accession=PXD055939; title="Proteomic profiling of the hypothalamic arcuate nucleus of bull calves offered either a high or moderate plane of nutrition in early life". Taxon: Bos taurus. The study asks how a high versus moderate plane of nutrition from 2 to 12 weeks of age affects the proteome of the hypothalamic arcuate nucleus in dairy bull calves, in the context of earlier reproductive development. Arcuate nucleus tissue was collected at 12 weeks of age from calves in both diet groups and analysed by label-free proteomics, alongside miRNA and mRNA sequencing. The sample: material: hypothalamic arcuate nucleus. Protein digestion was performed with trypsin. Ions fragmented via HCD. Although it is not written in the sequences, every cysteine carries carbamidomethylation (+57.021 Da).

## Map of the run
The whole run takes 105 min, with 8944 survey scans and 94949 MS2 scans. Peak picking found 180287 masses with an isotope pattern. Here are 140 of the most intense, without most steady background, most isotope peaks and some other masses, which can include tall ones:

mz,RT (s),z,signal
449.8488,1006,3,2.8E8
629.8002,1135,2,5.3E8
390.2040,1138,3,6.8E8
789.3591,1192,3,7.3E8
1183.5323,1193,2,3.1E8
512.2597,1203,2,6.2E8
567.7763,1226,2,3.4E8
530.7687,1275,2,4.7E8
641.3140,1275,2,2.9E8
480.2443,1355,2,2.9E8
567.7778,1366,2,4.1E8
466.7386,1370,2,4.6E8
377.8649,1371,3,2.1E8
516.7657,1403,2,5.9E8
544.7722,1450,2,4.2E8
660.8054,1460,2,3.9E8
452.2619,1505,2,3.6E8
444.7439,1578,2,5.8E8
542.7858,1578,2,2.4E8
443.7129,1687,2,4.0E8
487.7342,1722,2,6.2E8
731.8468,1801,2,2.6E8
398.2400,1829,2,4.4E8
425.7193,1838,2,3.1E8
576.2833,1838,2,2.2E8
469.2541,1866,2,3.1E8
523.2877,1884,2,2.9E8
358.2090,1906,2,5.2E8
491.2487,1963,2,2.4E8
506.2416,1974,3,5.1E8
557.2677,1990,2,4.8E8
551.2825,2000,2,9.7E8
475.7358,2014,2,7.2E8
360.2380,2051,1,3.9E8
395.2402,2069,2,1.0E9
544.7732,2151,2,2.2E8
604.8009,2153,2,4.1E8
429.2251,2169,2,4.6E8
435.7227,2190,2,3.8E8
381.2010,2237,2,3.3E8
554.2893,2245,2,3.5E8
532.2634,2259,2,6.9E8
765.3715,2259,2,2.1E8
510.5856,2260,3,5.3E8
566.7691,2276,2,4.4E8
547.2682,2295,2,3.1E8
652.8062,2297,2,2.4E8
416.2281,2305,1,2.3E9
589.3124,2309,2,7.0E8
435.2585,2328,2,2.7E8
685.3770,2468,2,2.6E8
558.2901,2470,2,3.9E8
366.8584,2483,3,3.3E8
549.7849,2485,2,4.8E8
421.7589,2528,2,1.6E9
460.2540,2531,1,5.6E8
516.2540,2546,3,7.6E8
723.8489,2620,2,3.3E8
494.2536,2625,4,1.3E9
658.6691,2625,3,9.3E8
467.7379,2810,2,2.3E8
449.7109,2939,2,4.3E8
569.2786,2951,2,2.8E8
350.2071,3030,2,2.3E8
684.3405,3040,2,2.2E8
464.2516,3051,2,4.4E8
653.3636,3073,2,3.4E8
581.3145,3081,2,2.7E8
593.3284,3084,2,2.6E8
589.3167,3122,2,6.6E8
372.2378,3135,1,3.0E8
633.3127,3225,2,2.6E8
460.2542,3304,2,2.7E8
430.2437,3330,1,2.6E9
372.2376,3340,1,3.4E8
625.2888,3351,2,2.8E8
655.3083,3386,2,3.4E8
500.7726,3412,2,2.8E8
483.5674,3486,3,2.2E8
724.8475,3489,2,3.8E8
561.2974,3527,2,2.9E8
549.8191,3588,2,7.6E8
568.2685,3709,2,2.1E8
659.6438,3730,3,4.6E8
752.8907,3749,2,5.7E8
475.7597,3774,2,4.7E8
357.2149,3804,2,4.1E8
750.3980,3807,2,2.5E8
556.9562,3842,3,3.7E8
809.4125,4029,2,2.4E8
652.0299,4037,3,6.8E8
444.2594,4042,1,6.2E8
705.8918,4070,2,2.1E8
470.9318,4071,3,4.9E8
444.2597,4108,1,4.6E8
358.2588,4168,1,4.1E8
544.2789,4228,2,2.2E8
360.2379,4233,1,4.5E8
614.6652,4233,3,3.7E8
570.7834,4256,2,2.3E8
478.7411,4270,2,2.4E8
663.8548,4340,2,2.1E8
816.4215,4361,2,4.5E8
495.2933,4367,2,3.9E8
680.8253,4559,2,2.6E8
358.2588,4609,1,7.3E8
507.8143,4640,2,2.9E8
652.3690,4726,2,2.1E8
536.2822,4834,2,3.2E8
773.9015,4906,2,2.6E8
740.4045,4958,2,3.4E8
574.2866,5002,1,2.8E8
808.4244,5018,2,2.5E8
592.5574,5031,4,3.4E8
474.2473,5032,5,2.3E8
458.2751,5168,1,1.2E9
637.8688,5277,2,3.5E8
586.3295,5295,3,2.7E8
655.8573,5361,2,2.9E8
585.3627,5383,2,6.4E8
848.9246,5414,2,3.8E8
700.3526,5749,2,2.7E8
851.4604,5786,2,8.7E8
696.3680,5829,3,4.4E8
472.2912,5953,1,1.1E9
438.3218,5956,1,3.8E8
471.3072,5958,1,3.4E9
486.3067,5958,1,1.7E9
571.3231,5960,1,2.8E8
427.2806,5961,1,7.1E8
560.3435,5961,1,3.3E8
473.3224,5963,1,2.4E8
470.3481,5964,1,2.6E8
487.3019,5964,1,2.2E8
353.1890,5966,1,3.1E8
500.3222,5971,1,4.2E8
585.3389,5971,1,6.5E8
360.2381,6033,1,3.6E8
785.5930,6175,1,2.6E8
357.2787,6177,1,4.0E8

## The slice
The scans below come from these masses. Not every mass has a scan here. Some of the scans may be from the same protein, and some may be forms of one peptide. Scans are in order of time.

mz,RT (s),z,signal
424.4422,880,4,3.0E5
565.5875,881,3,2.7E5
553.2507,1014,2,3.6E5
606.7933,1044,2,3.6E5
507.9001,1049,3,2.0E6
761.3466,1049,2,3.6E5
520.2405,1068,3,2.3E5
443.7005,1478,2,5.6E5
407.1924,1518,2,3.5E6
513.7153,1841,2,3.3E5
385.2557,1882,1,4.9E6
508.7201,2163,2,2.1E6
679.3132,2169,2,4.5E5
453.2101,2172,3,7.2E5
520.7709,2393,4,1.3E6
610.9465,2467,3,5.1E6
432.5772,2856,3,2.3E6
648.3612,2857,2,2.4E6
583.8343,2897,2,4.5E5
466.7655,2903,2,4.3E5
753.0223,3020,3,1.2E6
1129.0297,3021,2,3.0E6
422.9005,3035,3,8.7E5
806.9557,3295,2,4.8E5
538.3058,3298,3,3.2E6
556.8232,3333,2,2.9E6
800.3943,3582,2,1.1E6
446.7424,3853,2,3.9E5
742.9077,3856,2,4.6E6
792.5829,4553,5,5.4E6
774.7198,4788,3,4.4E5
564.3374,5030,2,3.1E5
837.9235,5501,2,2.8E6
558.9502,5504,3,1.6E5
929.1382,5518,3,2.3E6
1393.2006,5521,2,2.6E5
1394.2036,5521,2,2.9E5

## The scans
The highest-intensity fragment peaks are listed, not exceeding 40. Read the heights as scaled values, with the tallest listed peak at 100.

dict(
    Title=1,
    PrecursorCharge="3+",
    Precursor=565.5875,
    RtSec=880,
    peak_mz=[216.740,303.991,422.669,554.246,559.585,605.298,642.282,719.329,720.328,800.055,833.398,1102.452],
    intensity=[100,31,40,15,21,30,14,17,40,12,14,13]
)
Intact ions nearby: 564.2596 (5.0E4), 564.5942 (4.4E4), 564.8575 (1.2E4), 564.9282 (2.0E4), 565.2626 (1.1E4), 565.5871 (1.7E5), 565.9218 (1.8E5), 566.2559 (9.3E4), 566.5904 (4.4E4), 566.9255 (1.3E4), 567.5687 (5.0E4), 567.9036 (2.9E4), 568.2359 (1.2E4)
Fragment ions: 605.298 is y_5; 720.328 is y_6 +D; 833.398 is y_7 +L; 719.329 is y_12++; 642.282 is b_5-H2O; 422.669 is b_7-H2O++; 559.585 is p-H2O+++
Assignment: EQHQHSDLDSNQTR
P(correct): 90%

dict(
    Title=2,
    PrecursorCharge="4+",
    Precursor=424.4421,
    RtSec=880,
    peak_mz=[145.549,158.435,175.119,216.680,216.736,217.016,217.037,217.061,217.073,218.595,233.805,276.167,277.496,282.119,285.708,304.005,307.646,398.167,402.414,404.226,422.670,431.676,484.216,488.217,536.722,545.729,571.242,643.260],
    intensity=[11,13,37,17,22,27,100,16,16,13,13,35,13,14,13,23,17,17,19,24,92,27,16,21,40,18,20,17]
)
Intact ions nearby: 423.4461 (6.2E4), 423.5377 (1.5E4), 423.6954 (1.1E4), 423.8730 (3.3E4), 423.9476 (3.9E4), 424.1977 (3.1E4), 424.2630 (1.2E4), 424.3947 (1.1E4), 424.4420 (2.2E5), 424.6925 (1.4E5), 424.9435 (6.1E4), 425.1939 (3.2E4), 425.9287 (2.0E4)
Fragment ions: 175.119 is y_1 +R; 276.167 is y_2 +T; 404.226 is y_3 +Q; 431.676 is b_7++; 488.217 is b_8++ +L; 545.729 is b_9++ +D; 643.260 is b_5-NH3; 422.670 is b_7-H2O++; 536.722 is b_9-H2O++
Assignment: EQHQHSDLDSNQTR
P(correct): 90%

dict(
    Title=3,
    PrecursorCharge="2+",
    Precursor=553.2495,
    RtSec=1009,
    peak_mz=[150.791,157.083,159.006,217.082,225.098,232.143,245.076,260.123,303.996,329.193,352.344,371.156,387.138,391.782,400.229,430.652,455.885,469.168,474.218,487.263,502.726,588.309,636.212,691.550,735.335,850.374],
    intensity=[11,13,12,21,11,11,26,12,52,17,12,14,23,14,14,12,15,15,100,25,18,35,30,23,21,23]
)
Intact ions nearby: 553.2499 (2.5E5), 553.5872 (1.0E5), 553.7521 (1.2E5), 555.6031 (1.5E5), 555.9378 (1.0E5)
Fragment ions: 232.143 is y_2 +GR; 329.193 is y_3 +P; 400.229 is y_4 +A; 487.263 is y_5 +S; 588.309 is y_6 +T; 735.335 is y_7 +M[+15.9949]; 850.374 is y_8 +D; 474.218 is y_9++ +P; 502.726 is y_10++ +G; 371.156 is b_4; 260.123 is int. TSA
Assignment: TGPDM[+15.9949]TSAPGR
P(correct): 99%

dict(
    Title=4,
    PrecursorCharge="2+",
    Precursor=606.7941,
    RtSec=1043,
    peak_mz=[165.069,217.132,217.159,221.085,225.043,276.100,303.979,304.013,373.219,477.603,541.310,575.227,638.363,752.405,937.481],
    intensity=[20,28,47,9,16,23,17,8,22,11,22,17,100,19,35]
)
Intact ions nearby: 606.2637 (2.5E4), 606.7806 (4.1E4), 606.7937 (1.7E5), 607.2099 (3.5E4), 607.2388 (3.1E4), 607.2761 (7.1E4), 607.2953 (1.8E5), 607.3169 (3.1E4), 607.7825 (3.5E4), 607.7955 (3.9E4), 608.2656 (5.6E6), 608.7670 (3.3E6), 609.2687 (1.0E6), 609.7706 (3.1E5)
Fragment ions: 373.219 is y_3 +PTR; 541.310 is y_5 +PA; 638.363 is y_6 +P; 752.405 is y_7 +N; 937.481 is y_9 +GQ; 276.100 is b_2 +M[+15.9949]Q; 575.227 is b_5 +GQN
Assignment: M[+15.9949]QGQNPPAPTR
P(correct): 99%

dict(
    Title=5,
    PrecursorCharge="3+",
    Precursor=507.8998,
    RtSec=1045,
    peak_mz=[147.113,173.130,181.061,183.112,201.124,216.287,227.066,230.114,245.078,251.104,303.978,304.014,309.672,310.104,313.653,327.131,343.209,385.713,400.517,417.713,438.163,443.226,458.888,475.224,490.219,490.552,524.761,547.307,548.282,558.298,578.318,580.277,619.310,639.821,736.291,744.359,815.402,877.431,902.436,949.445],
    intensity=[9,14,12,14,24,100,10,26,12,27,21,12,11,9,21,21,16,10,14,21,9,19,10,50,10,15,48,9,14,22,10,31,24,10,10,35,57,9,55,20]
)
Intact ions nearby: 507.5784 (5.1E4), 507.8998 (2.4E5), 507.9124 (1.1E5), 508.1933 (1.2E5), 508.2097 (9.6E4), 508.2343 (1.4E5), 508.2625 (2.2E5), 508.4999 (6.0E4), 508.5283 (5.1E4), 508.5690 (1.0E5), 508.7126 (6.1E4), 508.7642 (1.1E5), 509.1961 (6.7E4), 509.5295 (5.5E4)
Fragment ions: 147.113 is y_1 +K; 547.307 is y_4 +RPM[+15.9949]; 309.672 is y_5++ +A; 417.713 is y_7++ +SE; 949.445 is y_8 +D; 475.224 is y_8++; 524.761 is y_9++ +V; 245.078 is b_2 +ED; 385.713 is y_7-CH4SO++; 443.226 is y_8-CH4SO++; 580.277 is y_10-NH3++; 227.066 is b_2-H2O
Assignment: EDTQVDSEARPM[+15.9949]K
P(correct): 99%
Further peaks fit a co-eluting peptide: ISAGESQPAR, 2+, precursor 508.26. Ions: 201.124 is b_2; 343.209 is y_3; 558.298 is y_5; 815.402 is y_8; 902.436 is y_9

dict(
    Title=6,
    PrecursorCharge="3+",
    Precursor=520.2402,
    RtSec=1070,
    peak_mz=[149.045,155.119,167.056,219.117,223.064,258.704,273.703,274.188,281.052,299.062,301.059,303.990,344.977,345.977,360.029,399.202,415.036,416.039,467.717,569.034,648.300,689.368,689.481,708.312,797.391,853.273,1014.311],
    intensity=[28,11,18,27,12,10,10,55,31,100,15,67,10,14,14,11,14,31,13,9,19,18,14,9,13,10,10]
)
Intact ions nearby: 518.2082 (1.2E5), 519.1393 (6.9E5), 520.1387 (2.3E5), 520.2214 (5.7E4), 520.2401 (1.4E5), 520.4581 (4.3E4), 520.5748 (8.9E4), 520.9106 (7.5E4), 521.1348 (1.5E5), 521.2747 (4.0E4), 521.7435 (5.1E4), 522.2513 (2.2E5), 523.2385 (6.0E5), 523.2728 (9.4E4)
Fragment ions: 274.188 is y_2 +VR; 797.391 is y_7; 399.202 is y_7++; 648.300 is y_11-NH3++; 219.117 is a_2
Assignment: M[+15.9949]VQSYHPHSSDVR
P(correct): 40%
Competing matches: none of these, 60%

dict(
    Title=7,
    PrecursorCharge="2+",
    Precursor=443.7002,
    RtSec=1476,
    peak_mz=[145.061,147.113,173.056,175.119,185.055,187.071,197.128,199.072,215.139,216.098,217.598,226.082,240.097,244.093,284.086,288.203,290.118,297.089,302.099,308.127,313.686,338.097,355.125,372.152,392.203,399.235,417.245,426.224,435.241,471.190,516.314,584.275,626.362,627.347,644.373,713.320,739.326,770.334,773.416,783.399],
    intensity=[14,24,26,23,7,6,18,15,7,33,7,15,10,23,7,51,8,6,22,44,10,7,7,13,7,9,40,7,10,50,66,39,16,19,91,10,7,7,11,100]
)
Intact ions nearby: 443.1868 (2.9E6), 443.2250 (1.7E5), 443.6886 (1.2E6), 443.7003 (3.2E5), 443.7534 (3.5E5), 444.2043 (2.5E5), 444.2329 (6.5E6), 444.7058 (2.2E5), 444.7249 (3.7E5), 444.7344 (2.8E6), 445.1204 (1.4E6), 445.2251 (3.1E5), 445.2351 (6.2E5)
Fragment ions: 147.113 is y_1 +K; 739.326 is y_7
Assignment: FDGAAYDK
P(correct): 90%

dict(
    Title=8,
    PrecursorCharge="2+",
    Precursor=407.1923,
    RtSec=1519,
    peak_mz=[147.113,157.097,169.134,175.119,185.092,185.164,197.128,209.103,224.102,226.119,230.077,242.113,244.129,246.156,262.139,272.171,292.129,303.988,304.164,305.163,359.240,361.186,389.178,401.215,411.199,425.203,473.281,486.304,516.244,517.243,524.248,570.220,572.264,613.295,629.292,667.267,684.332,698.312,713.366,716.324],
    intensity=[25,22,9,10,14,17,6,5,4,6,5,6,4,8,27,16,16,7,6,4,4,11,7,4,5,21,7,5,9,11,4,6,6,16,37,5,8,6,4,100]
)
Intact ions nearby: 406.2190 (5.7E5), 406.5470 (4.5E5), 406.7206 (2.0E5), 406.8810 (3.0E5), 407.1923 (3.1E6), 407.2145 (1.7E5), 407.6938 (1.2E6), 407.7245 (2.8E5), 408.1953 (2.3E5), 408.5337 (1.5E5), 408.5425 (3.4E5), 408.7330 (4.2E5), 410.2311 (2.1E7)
Fragment ions: 147.113 is y_1 +K; 262.139 is y_2 +D; 425.203 is y_3 +Y; 629.292 is y_5 +GF; 716.324 is y_6 +S; 185.092 is b_2 +PS; 242.113 is b_3 +G; 389.178 is b_4 +F; 667.267 is b_6 +YD; 244.129 is y_2-H2O; 698.312 is y_6-H2O; 224.102 is b_3-H2O; 157.097 is a_2; 361.186 is a_4; 292.129 is int. SGF
Assignment: PSGFYDK
P(correct): 99%

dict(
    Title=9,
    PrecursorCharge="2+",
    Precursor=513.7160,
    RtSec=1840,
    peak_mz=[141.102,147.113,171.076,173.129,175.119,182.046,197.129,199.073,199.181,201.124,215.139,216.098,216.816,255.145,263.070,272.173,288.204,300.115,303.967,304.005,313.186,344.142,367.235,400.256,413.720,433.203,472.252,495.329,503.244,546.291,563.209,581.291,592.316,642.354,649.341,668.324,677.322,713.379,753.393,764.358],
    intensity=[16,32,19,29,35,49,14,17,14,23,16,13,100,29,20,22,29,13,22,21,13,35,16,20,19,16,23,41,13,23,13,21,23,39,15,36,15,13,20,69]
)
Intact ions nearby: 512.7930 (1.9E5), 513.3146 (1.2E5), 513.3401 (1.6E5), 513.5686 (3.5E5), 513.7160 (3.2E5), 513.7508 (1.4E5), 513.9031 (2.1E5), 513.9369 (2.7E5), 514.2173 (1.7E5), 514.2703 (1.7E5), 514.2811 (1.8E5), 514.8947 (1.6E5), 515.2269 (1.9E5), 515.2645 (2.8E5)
Fragment ions: 175.119 is y_1 +R; 433.203 is y_3 +EE; 546.291 is y_4 +L; 677.322 is y_5 +M; 764.358 is y_6 +S; 263.070 is b_2 +DM[+15.9949]; 199.073 is b_2-CH4SO
Assignment: DM[+15.9949]SMLEER
P(correct): 99%

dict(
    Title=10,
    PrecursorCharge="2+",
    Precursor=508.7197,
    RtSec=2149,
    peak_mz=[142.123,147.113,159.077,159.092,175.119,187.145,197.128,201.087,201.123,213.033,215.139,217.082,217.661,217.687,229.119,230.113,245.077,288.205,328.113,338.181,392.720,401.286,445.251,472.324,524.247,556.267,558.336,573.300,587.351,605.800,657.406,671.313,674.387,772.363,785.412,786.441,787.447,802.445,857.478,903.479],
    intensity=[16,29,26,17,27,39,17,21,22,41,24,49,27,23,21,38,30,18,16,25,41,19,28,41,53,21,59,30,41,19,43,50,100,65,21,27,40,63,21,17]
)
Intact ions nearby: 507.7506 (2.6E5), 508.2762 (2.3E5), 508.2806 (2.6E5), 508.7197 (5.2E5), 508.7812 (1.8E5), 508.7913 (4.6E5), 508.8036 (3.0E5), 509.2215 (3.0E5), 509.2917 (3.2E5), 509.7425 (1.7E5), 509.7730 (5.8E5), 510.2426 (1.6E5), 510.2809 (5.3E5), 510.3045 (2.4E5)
Fragment ions: 175.119 is y_1 +R; 338.181 is y_2 +Y; 524.247 is y_4 +GE; 671.313 is y_5 +F; 772.363 is y_6 +T; 245.077 is b_2 +DE; 328.113 is b_3-H2O; 217.082 is a_2
Assignment: DETFGEYR
P(correct): 99%

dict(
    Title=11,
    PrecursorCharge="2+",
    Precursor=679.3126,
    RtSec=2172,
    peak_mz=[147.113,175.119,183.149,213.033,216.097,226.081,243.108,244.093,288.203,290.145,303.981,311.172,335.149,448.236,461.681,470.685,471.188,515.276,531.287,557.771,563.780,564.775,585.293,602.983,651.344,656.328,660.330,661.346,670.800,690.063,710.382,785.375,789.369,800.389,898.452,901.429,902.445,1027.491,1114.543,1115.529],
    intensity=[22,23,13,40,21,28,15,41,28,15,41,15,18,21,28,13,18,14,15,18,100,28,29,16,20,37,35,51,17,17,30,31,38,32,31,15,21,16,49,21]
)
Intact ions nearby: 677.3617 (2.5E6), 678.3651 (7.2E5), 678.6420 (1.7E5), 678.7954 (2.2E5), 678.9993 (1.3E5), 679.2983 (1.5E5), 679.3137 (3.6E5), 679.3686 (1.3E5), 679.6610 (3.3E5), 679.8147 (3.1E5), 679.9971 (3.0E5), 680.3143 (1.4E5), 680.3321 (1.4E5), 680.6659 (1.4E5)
Fragment ions: 175.119 is y_1 +R; 335.149 is y_2 +C; 448.236 is y_3 +L; 585.293 is y_4 +H; 656.328 is y_5 +A; 785.375 is y_6 +E; 898.452 is y_7 +L; 1027.491 is y_8 +E; 1114.543 is y_9 +S; 557.771 is y_9++; 244.093 is b_2 +NE; 226.081 is b_2-H2O; 216.097 is a_2; 670.800 is p-NH3++
Assignment: NESELEAHLCR
P(correct): 99%

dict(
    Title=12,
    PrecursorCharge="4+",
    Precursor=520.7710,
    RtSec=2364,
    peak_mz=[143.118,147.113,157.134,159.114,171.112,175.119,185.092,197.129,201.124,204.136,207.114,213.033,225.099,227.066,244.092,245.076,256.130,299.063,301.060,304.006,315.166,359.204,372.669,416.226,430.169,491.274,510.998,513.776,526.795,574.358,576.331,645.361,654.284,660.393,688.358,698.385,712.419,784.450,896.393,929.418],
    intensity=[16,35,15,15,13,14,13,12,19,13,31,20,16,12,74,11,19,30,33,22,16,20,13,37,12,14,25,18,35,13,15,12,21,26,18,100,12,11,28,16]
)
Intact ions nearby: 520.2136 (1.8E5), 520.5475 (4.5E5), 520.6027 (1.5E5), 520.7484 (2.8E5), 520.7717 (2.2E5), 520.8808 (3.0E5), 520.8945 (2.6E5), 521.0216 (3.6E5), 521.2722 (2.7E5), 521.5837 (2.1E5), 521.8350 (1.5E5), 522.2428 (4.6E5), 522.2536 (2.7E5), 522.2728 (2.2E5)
Fragment ions: 147.113 is y_1 +K; 574.358 is y_6; 491.274 is y_10++; 526.795 is y_11++ +A; 576.331 is y_12++ +V; 372.669 is b_6++; 929.418 is b_8 +AN; 197.129 is b_2-CH4SO
Assignment: IM[+15.9949]RPDDANVAGNVHGGTVLK
P(correct): 90%

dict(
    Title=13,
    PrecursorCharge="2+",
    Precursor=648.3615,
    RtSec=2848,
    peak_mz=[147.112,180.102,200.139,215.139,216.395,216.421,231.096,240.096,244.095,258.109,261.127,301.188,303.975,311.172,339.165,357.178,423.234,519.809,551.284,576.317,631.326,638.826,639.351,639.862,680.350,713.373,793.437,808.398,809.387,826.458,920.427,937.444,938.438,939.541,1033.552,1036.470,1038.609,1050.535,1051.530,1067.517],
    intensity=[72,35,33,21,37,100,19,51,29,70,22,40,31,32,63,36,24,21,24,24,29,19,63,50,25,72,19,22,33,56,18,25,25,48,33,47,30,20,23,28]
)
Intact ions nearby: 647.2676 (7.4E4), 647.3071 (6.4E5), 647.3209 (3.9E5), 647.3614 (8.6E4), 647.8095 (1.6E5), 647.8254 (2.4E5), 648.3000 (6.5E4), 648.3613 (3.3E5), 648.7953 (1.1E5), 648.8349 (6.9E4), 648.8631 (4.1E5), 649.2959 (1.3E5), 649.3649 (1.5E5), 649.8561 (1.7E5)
Fragment ions: 147.112 is y_1 +K; 576.317 is y_5; 713.373 is y_6 +H; 826.458 is y_7 +L; 939.541 is y_8 +L; 1038.609 is y_9 +V; 519.809 is y_9++; 258.109 is b_2 +EQ; 357.178 is b_3 +V; 1050.535 is b_9; 240.096 is b_2-H2O; 339.165 is b_3-H2O; 639.351 is p-H2O++; 1051.530 is b_9 iso1
Assignment: EQVLLHQMAVK
P(correct): 99%

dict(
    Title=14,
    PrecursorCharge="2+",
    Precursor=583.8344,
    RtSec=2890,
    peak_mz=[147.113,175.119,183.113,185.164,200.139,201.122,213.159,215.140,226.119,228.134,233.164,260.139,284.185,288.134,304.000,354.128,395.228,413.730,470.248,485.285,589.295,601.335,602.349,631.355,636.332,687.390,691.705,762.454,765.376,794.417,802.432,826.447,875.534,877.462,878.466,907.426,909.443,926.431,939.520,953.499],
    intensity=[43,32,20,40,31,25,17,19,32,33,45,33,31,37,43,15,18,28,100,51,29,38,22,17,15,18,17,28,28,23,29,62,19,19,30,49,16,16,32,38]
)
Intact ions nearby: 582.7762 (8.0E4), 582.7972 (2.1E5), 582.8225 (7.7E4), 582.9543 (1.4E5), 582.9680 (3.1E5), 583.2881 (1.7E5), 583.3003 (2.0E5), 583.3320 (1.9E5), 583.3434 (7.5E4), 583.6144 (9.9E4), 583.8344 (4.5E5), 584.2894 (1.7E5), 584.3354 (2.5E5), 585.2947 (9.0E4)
Fragment ions: 147.113 is y_1 +K; 601.335 is y_5; 826.447 is y_7 +PQ; 413.730 is y_7++; 939.520 is y_8 +L; 228.134 is b_2 +QV; 762.454 is y_7-CH4SO; 875.534 is y_8-CH4SO; 200.139 is a_2
Assignment: QVLPQPM[+15.9949]PIK
P(correct): 90%

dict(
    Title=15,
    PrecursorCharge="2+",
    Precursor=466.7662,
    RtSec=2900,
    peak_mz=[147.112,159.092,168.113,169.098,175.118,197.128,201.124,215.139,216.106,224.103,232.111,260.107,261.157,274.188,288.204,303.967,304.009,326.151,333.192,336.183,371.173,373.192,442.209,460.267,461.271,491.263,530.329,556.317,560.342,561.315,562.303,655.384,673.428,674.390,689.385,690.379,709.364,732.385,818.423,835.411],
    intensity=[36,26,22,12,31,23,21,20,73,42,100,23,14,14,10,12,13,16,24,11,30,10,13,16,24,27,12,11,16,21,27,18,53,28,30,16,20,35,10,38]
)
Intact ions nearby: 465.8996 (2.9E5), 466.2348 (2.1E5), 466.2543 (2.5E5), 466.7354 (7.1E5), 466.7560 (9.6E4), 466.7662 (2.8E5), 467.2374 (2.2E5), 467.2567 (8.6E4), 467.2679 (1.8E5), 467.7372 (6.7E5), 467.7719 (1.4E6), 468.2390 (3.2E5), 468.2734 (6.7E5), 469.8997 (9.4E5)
Fragment ions: 147.112 is y_1 +K; 261.157 is y_2 +N; 461.271 is y_4 +SL; 560.342 is y_5 +V; 673.428 is y_6 +L; 260.107 is b_2 +CV; 373.192 is b_3 +L; 232.111 is a_2
Assignment: CVLVSLNK
P(correct): 99%

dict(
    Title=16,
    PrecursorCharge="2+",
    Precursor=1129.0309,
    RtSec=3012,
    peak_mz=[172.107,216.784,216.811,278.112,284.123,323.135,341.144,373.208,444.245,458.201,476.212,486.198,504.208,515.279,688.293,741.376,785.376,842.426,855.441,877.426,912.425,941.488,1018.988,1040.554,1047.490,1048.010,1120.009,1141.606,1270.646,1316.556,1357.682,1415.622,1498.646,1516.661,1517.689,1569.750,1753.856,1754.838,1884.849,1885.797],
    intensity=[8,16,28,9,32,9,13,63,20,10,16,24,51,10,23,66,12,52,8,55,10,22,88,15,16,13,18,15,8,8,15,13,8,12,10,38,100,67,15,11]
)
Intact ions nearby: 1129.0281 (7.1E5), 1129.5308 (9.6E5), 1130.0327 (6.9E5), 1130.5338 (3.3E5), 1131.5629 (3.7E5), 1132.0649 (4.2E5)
Fragment ions: 373.208 is y_3 +PEK; 444.245 is y_4 +A; 515.279 is y_5 +A; 741.376 is y_7 +PE; 842.426 is y_8 +T; 941.488 is y_9 +V; 1040.554 is y_10 +V; 1141.606 is y_11 +T; 1270.646 is y_12 +E; 1357.682 is y_13 +S; 1569.750 is y_15 +PD; 785.376 is y_15++; 1753.856 is y_17 +PS; 877.426 is y_17++; 1018.988 is y_20++ +PGE; 1047.490 is y_21++ +G; 504.208 is b_5; 688.293 is b_7 +PS; 1316.556 is b_13; 1415.622 is b_14 +V; 1516.661 is b_15 +T; 1884.849 is b_19; 486.198 is b_5-H2O; 1498.646 is b_15-H2O; 476.212 is a_5; 1120.009 is p-H2O++; 284.123 is int. PGE; 341.144 is int. GPGE
Assignment: YGPGEPSPDSETVVTPEAAPEK
P(correct): 99%

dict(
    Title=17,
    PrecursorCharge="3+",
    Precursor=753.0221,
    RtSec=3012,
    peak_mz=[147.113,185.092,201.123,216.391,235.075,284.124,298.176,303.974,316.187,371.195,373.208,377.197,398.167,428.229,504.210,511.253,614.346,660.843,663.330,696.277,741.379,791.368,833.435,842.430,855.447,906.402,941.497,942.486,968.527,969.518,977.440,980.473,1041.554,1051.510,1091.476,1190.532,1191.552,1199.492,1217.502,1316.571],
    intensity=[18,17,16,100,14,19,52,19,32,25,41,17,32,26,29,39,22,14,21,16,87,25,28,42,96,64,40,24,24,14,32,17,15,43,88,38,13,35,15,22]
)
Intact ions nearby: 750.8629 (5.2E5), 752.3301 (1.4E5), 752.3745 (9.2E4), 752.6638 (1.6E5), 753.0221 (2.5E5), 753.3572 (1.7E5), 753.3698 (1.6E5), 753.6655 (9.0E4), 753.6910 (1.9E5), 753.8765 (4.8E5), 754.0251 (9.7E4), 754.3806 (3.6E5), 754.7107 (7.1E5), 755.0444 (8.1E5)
Same neutral mass as scan 16, in a different charge state and at about the same time. Recurring here: scan 16's b_5, b_13, y_3, y_7, y_8 and y_9.
Fragment ions: 147.113 is y_1 +K; 373.208 is y_3 +PE; 741.379 is y_7; 371.195 is y_7++; 842.430 is y_8 +T; 941.497 is y_9 +V; 504.210 is b_5; 1217.502 is b_12; 1316.571 is b_13 +V; 1199.492 is b_12-H2O; 284.124 is int. PGE; 298.176 is int. VTP
Assignment: YGPGEPSPDSETVVTPEAAPEK
P(correct): 90%

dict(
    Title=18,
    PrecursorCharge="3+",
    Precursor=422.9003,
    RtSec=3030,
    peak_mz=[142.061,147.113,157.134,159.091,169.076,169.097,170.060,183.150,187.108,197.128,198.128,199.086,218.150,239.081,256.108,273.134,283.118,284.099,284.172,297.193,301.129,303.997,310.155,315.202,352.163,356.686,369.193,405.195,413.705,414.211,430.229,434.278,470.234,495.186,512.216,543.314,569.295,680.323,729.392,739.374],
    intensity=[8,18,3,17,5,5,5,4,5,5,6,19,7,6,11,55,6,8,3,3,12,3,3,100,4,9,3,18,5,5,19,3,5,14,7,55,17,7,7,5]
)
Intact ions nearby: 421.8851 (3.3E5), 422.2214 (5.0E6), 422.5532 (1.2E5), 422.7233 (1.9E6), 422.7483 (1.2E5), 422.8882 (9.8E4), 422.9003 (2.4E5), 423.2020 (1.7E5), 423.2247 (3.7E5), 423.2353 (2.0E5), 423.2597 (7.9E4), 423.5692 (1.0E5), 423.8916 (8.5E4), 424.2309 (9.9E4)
Fragment ions: 147.113 is y_1 +K; 284.172 is y_2 +H; 470.234 is y_4 +GE; 569.295 is y_5 +V; 434.278 is b_4-H2O
Assignment: QLPIM[+15.9949]VVGEHK
P(correct): 90%
Further peaks fit a co-eluting peptide: NWLDPAK, 2+, precursor 422.22. Ions: 218.150 is y_2; 301.129 is b_2; 315.202 is y_3; 414.211 is b_3; 430.229 is y_4; 543.314 is y_5; 729.392 is y_6

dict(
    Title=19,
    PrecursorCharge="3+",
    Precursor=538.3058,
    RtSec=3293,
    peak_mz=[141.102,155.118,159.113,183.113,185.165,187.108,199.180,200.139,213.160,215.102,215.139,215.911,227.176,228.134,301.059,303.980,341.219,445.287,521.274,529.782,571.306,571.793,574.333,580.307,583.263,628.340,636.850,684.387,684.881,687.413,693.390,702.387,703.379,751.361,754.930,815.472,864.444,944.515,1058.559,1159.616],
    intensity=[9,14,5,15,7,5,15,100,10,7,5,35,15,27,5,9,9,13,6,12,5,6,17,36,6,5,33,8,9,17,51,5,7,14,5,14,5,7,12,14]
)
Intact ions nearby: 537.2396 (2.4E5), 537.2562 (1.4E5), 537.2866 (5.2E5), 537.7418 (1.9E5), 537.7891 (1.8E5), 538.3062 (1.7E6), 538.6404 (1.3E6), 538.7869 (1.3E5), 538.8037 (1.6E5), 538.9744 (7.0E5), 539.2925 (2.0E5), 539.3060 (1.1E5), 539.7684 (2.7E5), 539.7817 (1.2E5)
Fragment ions: 445.287 is y_4; 574.333 is y_5 +E; 687.413 is y_6 +L; 815.472 is y_7 +Q; 944.515 is y_8 +E; 1058.559 is y_9 +N; 529.782 is y_9++; 1159.616 is y_10 +T; 580.307 is y_10++; 636.850 is y_11++ +L; 693.390 is y_12++ +L; 228.134 is b_2 +NI; 341.219 is b_3 +L; 521.274 is y_9-NH3++; 571.306 is y_10-H2O++; 571.793 is y_10-NH3++; 628.340 is y_11-NH3++; 684.387 is y_12-H2O++; 684.881 is y_12-NH3++; 200.139 is a_2; 199.180 is int. IL-CO; 215.139 is int. LT; 227.176 is int. IL
Assignment: NILLTNEQLEAARK
P(correct): 99%

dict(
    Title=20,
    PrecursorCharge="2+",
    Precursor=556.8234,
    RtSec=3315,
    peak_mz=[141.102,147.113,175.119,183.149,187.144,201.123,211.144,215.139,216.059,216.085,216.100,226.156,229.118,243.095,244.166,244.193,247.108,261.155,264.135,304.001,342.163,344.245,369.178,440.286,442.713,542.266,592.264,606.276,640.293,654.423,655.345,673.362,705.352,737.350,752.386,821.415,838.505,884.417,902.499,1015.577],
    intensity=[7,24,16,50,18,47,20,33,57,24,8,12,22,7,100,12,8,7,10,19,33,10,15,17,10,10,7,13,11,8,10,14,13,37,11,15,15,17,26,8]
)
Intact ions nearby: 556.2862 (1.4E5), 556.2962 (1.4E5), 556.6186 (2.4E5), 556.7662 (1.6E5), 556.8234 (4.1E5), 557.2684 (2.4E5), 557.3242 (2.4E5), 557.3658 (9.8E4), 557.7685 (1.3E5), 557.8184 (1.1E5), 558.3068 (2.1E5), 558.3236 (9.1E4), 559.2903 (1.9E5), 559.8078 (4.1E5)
Fragment ions: none made
Assignment: unassigned

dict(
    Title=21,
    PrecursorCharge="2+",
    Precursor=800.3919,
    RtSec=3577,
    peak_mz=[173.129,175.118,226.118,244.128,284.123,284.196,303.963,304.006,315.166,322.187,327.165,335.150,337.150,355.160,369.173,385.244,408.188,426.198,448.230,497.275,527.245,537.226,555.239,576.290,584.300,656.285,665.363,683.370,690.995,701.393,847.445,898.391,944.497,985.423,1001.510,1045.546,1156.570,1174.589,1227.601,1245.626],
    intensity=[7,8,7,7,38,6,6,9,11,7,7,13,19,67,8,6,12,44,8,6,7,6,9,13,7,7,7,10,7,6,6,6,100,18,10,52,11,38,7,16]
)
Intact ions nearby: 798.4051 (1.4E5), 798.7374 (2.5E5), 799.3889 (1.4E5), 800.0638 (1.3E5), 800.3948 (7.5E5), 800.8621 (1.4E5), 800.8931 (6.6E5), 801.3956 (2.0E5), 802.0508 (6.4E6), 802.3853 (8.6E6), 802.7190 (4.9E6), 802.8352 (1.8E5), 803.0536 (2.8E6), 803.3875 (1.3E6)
Fragment ions: 175.118 is y_1 +R; 335.150 is y_2 +C; 448.230 is y_3 +I; 576.290 is y_4 +Q; 847.445 is y_7 +SAI; 944.497 is y_8 +P; 1045.546 is y_9 +T; 1174.589 is y_10 +E; 1245.626 is y_11 +A; 284.123 is b_3 +[+42.0106]-SGP; 355.160 is b_4 +A; 426.198 is b_5 +A; 555.239 is b_6 +E; 656.285 is b_7 +T; 1156.570 is y_10-H2O; 1227.601 is y_11-H2O; 337.150 is b_4-H2O; 408.188 is b_5-H2O; 537.226 is b_6-H2O; 327.165 is a_4; 527.245 is a_6; 226.118 is int. GPA; 369.173 is int. PAAE
Assignment: [+42.0106]-SGPAAETPSAIQICR
P(correct): 99%

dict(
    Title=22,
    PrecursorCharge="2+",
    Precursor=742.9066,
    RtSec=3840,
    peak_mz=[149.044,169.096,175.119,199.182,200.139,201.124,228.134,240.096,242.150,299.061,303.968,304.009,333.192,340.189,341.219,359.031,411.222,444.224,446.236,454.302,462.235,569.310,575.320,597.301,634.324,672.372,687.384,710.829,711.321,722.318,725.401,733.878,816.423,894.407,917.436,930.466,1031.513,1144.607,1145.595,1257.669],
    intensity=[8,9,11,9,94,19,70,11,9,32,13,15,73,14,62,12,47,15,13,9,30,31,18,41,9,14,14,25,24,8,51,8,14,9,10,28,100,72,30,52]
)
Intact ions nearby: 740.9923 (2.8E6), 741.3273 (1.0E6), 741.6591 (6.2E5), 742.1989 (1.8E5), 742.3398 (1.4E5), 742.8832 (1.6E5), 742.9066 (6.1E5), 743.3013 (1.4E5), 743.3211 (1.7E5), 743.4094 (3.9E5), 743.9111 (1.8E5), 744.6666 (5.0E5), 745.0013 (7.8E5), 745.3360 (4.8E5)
Relative to scan 19, this peptide measures about 128.10 Da lighter. Recurring here: that scan's b_2 and b_3. Moved by the same mass: that scan's y_5 to 446.236 (y_4 here), y_7 to 687.384 (y_6 here), y_8 to 816.423 (y_7 here), y_9 to 930.466 (y_8 here), y_10 to 1031.513 (y_9 here).
Fragment ions: 175.119 is y_1 +R; 446.236 is y_4 +EAA; 687.384 is y_6 +QL; 816.423 is y_7 +E; 930.466 is y_8 +N; 1031.513 is y_9 +T; 1144.607 is y_10 +L; 1257.669 is y_11 +L; 228.134 is b_2 +NI; 341.219 is b_3 +L; 454.302 is b_4 +L; 200.139 is a_2; 242.150 is int. QL
Assignment: NILLTNEQLEAAR
P(correct): 99%

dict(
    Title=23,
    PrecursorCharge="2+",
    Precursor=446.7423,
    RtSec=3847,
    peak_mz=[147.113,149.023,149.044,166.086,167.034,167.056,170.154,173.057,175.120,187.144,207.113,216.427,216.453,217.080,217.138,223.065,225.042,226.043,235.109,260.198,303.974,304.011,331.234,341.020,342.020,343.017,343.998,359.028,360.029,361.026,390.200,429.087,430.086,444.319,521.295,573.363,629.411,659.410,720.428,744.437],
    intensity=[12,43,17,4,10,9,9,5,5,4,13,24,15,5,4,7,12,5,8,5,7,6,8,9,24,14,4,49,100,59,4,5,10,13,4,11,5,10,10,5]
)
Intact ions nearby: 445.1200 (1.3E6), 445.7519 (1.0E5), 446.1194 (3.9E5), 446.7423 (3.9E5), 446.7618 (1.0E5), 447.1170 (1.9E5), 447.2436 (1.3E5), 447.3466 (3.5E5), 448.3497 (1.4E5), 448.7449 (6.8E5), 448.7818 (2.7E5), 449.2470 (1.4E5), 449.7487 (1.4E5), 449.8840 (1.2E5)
Fragment ions: 147.113 is y_1 +K; 260.198 is y_2 +L; 331.234 is y_3 +A; 444.319 is y_4 +L; 573.363 is y_5 +E; 720.428 is y_6 +F; 173.057 is b_2 +GD
Assignment: GDFELALK
P(correct): 90%

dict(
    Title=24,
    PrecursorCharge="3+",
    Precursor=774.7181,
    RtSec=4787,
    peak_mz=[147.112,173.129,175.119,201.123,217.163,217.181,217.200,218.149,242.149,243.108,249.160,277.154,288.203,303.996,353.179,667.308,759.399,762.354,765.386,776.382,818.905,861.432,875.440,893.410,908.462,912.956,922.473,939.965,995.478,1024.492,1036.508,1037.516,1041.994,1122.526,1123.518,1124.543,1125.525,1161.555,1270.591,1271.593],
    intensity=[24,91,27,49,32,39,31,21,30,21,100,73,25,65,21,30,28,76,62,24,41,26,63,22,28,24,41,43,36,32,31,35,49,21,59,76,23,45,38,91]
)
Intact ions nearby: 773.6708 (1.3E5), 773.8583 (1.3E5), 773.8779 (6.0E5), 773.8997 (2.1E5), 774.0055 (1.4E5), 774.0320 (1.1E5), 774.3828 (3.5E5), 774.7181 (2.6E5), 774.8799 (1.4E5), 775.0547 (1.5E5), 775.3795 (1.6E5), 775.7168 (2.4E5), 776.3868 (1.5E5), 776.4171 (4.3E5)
Fragment ions: 147.112 is y_1 +K; 218.149 is y_2 +A; 861.432 is y_9; 1024.492 is y_10 +Y; 1161.555 is y_11 +H; 762.354 is y_14++ +SQF; 818.905 is y_15++ +I; 875.440 is y_16++ +I; 939.965 is y_17++ +E; 201.123 is b_2 +SL; 995.478 is y_18-NH3++; 173.129 is a_2
Assignment: SLNQEIISQFHYSAAEGDIAK via the M+1 peak
P(correct): 95%

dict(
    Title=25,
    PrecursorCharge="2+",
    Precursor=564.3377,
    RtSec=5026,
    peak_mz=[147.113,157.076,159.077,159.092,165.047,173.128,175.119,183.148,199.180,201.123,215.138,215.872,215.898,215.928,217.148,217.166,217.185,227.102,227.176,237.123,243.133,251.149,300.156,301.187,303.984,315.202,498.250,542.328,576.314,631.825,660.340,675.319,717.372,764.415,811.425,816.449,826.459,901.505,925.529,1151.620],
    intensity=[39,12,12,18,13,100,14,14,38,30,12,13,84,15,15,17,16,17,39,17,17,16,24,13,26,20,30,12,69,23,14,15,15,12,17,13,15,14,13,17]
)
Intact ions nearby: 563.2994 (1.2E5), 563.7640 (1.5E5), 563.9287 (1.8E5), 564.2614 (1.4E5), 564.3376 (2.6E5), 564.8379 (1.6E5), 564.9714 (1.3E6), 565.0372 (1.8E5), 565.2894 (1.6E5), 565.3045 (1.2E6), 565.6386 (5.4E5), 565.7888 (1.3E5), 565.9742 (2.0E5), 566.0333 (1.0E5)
Fragment ions: 175.119 is y_1 +R; 675.319 is y_5; 901.505 is y_7 +LL; 227.176 is b_2 +LL; 199.180 is a_2
Assignment: LLLLEELER
P(correct): 90%

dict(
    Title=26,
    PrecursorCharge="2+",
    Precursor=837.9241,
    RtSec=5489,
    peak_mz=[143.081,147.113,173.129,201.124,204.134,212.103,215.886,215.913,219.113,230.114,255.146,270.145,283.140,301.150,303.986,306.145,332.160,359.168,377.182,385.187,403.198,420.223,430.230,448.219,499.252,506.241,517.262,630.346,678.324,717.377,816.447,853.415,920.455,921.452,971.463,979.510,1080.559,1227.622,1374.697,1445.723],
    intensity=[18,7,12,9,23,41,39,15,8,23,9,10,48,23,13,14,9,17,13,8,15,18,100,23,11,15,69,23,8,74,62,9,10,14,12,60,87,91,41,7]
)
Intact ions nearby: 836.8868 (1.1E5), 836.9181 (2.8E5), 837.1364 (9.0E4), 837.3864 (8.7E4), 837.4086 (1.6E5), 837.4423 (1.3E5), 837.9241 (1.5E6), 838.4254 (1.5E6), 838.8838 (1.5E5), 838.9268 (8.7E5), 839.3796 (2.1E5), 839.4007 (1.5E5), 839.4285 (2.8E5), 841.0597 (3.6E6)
Fragment ions: 147.113 is y_1 +K; 204.134 is y_2 +G; 430.230 is y_4 +PE; 517.262 is y_5 +S; 630.346 is y_6 +L; 717.377 is y_7 +S; 816.447 is y_8 +V; 979.510 is y_9 +Y; 1080.559 is y_10 +T; 1227.622 is y_11 +F; 1374.697 is y_12 +F; 1445.723 is y_13 +A; 143.081 is b_2 +AA; 230.114 is b_3 +S; 301.150 is b_4 +A; 448.219 is b_5 +F; 499.252 is y_5-H2O; 212.103 is b_3-H2O; 283.140 is b_4-H2O; 678.324 is b_7-H2O; 420.223 is a_5; 173.129 is int. SL-CO; 201.124 is int. SL; 219.113 is int. AF; 306.145 is int. SAF; 377.182 is int. ASAF
Assignment: AASAFFTYVSLSPEGK
P(correct): 99%

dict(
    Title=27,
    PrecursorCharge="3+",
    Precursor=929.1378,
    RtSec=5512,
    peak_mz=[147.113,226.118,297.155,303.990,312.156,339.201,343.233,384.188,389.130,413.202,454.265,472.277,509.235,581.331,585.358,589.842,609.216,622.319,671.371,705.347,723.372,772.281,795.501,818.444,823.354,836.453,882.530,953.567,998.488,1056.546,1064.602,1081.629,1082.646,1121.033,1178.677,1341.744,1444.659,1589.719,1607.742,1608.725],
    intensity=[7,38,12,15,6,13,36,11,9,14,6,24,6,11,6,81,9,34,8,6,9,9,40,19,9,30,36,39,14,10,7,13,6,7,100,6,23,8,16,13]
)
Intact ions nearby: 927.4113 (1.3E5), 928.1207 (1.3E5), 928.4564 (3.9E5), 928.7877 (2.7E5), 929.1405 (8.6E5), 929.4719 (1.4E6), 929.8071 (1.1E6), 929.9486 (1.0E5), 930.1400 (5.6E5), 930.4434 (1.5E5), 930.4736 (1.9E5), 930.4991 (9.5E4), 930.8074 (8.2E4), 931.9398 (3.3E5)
Fragment ions: 147.113 is y_1 +K; 343.233 is y_3 +PV; 472.277 is y_4 +E; 585.358 is y_5 +L; 795.501 is y_7 +PL; 882.530 is y_8 +S; 953.567 is y_9 +A; 1081.629 is y_10 +Q; 1178.677 is y_11 +P; 589.842 is y_11++; 1341.744 is y_12 +Y; 671.371 is y_12++; 509.235 is b_5; 622.319 is b_6 +I; 723.372 is b_7 +T; 836.453 is b_8 +I; 1056.546 is b_10 +GY; 1444.659 is b_14; 454.265 is y_4-H2O; 1064.602 is y_10-NH3; 581.331 is y_11-NH3++; 818.444 is b_8-H2O; 1589.719 is b_15-H2O; 226.118 is int. PQ; 297.155 is int. PQA; 339.201 is int. PQI; 384.188 is int. PQAS; 389.130 is int. SGED
Assignment: GPEPQITIGYSGEDYPQASPLLEPVK
P(correct): 99%

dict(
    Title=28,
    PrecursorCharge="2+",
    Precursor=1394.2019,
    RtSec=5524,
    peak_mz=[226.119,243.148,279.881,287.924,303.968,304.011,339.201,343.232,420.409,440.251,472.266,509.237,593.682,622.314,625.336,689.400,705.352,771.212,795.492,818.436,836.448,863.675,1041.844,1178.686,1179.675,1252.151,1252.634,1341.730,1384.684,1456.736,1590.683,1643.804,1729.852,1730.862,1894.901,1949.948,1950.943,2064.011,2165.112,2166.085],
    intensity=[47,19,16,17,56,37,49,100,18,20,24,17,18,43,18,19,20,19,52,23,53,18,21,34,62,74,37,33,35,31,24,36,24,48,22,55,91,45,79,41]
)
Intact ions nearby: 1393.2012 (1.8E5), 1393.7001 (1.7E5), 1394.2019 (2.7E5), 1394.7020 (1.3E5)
Fragment ions: 343.232 is y_3 +PVK; 472.266 is y_4 +E; 795.492 is y_7 +PLL; 1178.686 is y_11; 1341.730 is y_12 +Y; 1456.736 is y_13 +D; 1729.852 is y_16 +SGE; 1949.948 is y_18 +GY; 509.237 is b_5; 622.314 is b_6 +I; 836.448 is b_8 +TI; 705.352 is b_7-H2O; 818.436 is b_8-H2O; 1590.683 is b_15-NH3; 1384.684 is p-NH3++; 339.201 is int. PQI; 440.251 is int. PQIT; 1730.862 is y_16 iso1; 1950.943 is y_18 iso1
Assignment: GPEPQITIGYSGEDYPQASPLLEPVK via the M+2 peak
P(correct): 90%

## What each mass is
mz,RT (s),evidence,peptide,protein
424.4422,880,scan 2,EQHQHSDLDSNQTR,CKAP5
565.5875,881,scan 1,EQHQHSDLDSNQTR,CKAP5
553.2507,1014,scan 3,TGPDM[+15.9949]TSAPGR,RPH3A
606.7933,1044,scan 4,M[+15.9949]QGQNPPAPTR,CKAP5
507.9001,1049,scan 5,EDTQVDSEARPM[+15.9949]K,L1CAM
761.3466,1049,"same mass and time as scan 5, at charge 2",EDTQVDSEARPM[+15.9949]K,L1CAM
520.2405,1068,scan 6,M[+15.9949]VQSYHPHSSDVR (only a guess),"WDR47, if the peptide is right"
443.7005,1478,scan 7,FDGAAYDK,KATNAL1
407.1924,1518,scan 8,PSGFYDK,NDUFB5
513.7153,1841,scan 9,DM[+15.9949]SMLEER,CKAP5
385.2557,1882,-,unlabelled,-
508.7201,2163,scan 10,DETFGEYR,L1CAM
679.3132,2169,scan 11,NESELEAHLCR,CKAP5
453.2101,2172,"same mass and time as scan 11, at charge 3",NESELEAHLCR,CKAP5
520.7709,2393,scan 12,IM[+15.9949]RPDDANVAGNVHGGTVLK,ACOT7
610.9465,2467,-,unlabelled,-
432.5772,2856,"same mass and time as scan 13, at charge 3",EQVLLHQMAVK,L1CAM
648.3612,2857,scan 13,EQVLLHQMAVK,L1CAM
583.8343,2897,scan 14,QVLPQPM[+15.9949]PIK,RPH3A
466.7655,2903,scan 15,CVLVSLNK,NUDCD3
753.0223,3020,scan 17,YGPGEPSPDSETVVTPEAAPEK,L1CAM
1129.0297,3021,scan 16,YGPGEPSPDSETVVTPEAAPEK,L1CAM
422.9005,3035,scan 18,QLPIM[+15.9949]VVGEHK,WDR47
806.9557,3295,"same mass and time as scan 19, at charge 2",NILLTNEQLEAARK,SFXN1
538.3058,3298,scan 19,NILLTNEQLEAARK,SFXN1
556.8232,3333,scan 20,unlabelled,-
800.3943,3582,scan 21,[+42.0106]-SGPAAETPSAIQICR,ACOT7
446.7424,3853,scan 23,GDFELALK,KATNAL1
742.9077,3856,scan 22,NILLTNEQLEAAR,SFXN1
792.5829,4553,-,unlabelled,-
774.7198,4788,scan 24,SLNQEIISQFHYSAAEGDIAK via the M+1 peak,NUDT12
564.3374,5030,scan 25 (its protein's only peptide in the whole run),LLLLEELER,IRS4 (rests on one peptide)
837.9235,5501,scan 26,AASAFFTYVSLSPEGK,ACOT7
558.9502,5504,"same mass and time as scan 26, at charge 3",AASAFFTYVSLSPEGK,ACOT7
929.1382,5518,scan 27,GPEPQITIGYSGEDYPQASPLLEPVK,L1CAM
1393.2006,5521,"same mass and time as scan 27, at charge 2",GPEPQITIGYSGEDYPQASPLLEPVK,L1CAM
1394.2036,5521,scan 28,GPEPQITIGYSGEDYPQASPLLEPVK via the M+2 peak,L1CAM

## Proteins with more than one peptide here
- Scans 1, 2, 4, 9 and 11: 4 peptides of Cytoskeleton-associated protein 5 (CKAP5, A0AAA9T894). These scans cover residues 812-822, 1412-1419, 1786-1796 and 1989-2002 of its 2031 residues.
- Scans 3 and 14: 2 peptides of Rabphilin-3A (RPH3A, Q06846). These scans cover residues 165-174 and 219-229 of its 704 residues.
- Scans 5, 10, 13, 16, 17, 27 and 28: 5 peptides of Neural cell adhesion molecule L1 (L1CAM, E1BBI3). These scans cover residues 695-716, 797-822, 1093-1103 and 1157-1177 of its 1257 residues.
- Scans 7 and 23: 2 peptides of Multifunctional fusion protein (KATNAL1, E1BHF2). These scans cover residues 181-188 and 459-466 of its 490 residues.
- Scans 12, 21 and 26: 3 peptides of palmitoyl-CoA hydrolase (ACOT7, A0AAA9SWP3). These scans cover residues 62-96 and 343-358 of its 398 residues.
- Scans 19 and 22: 2 peptides of Sideroflexin-1 (SFXN1, Q5E9M8). These scans cover residues 36-49 of its 322 residues.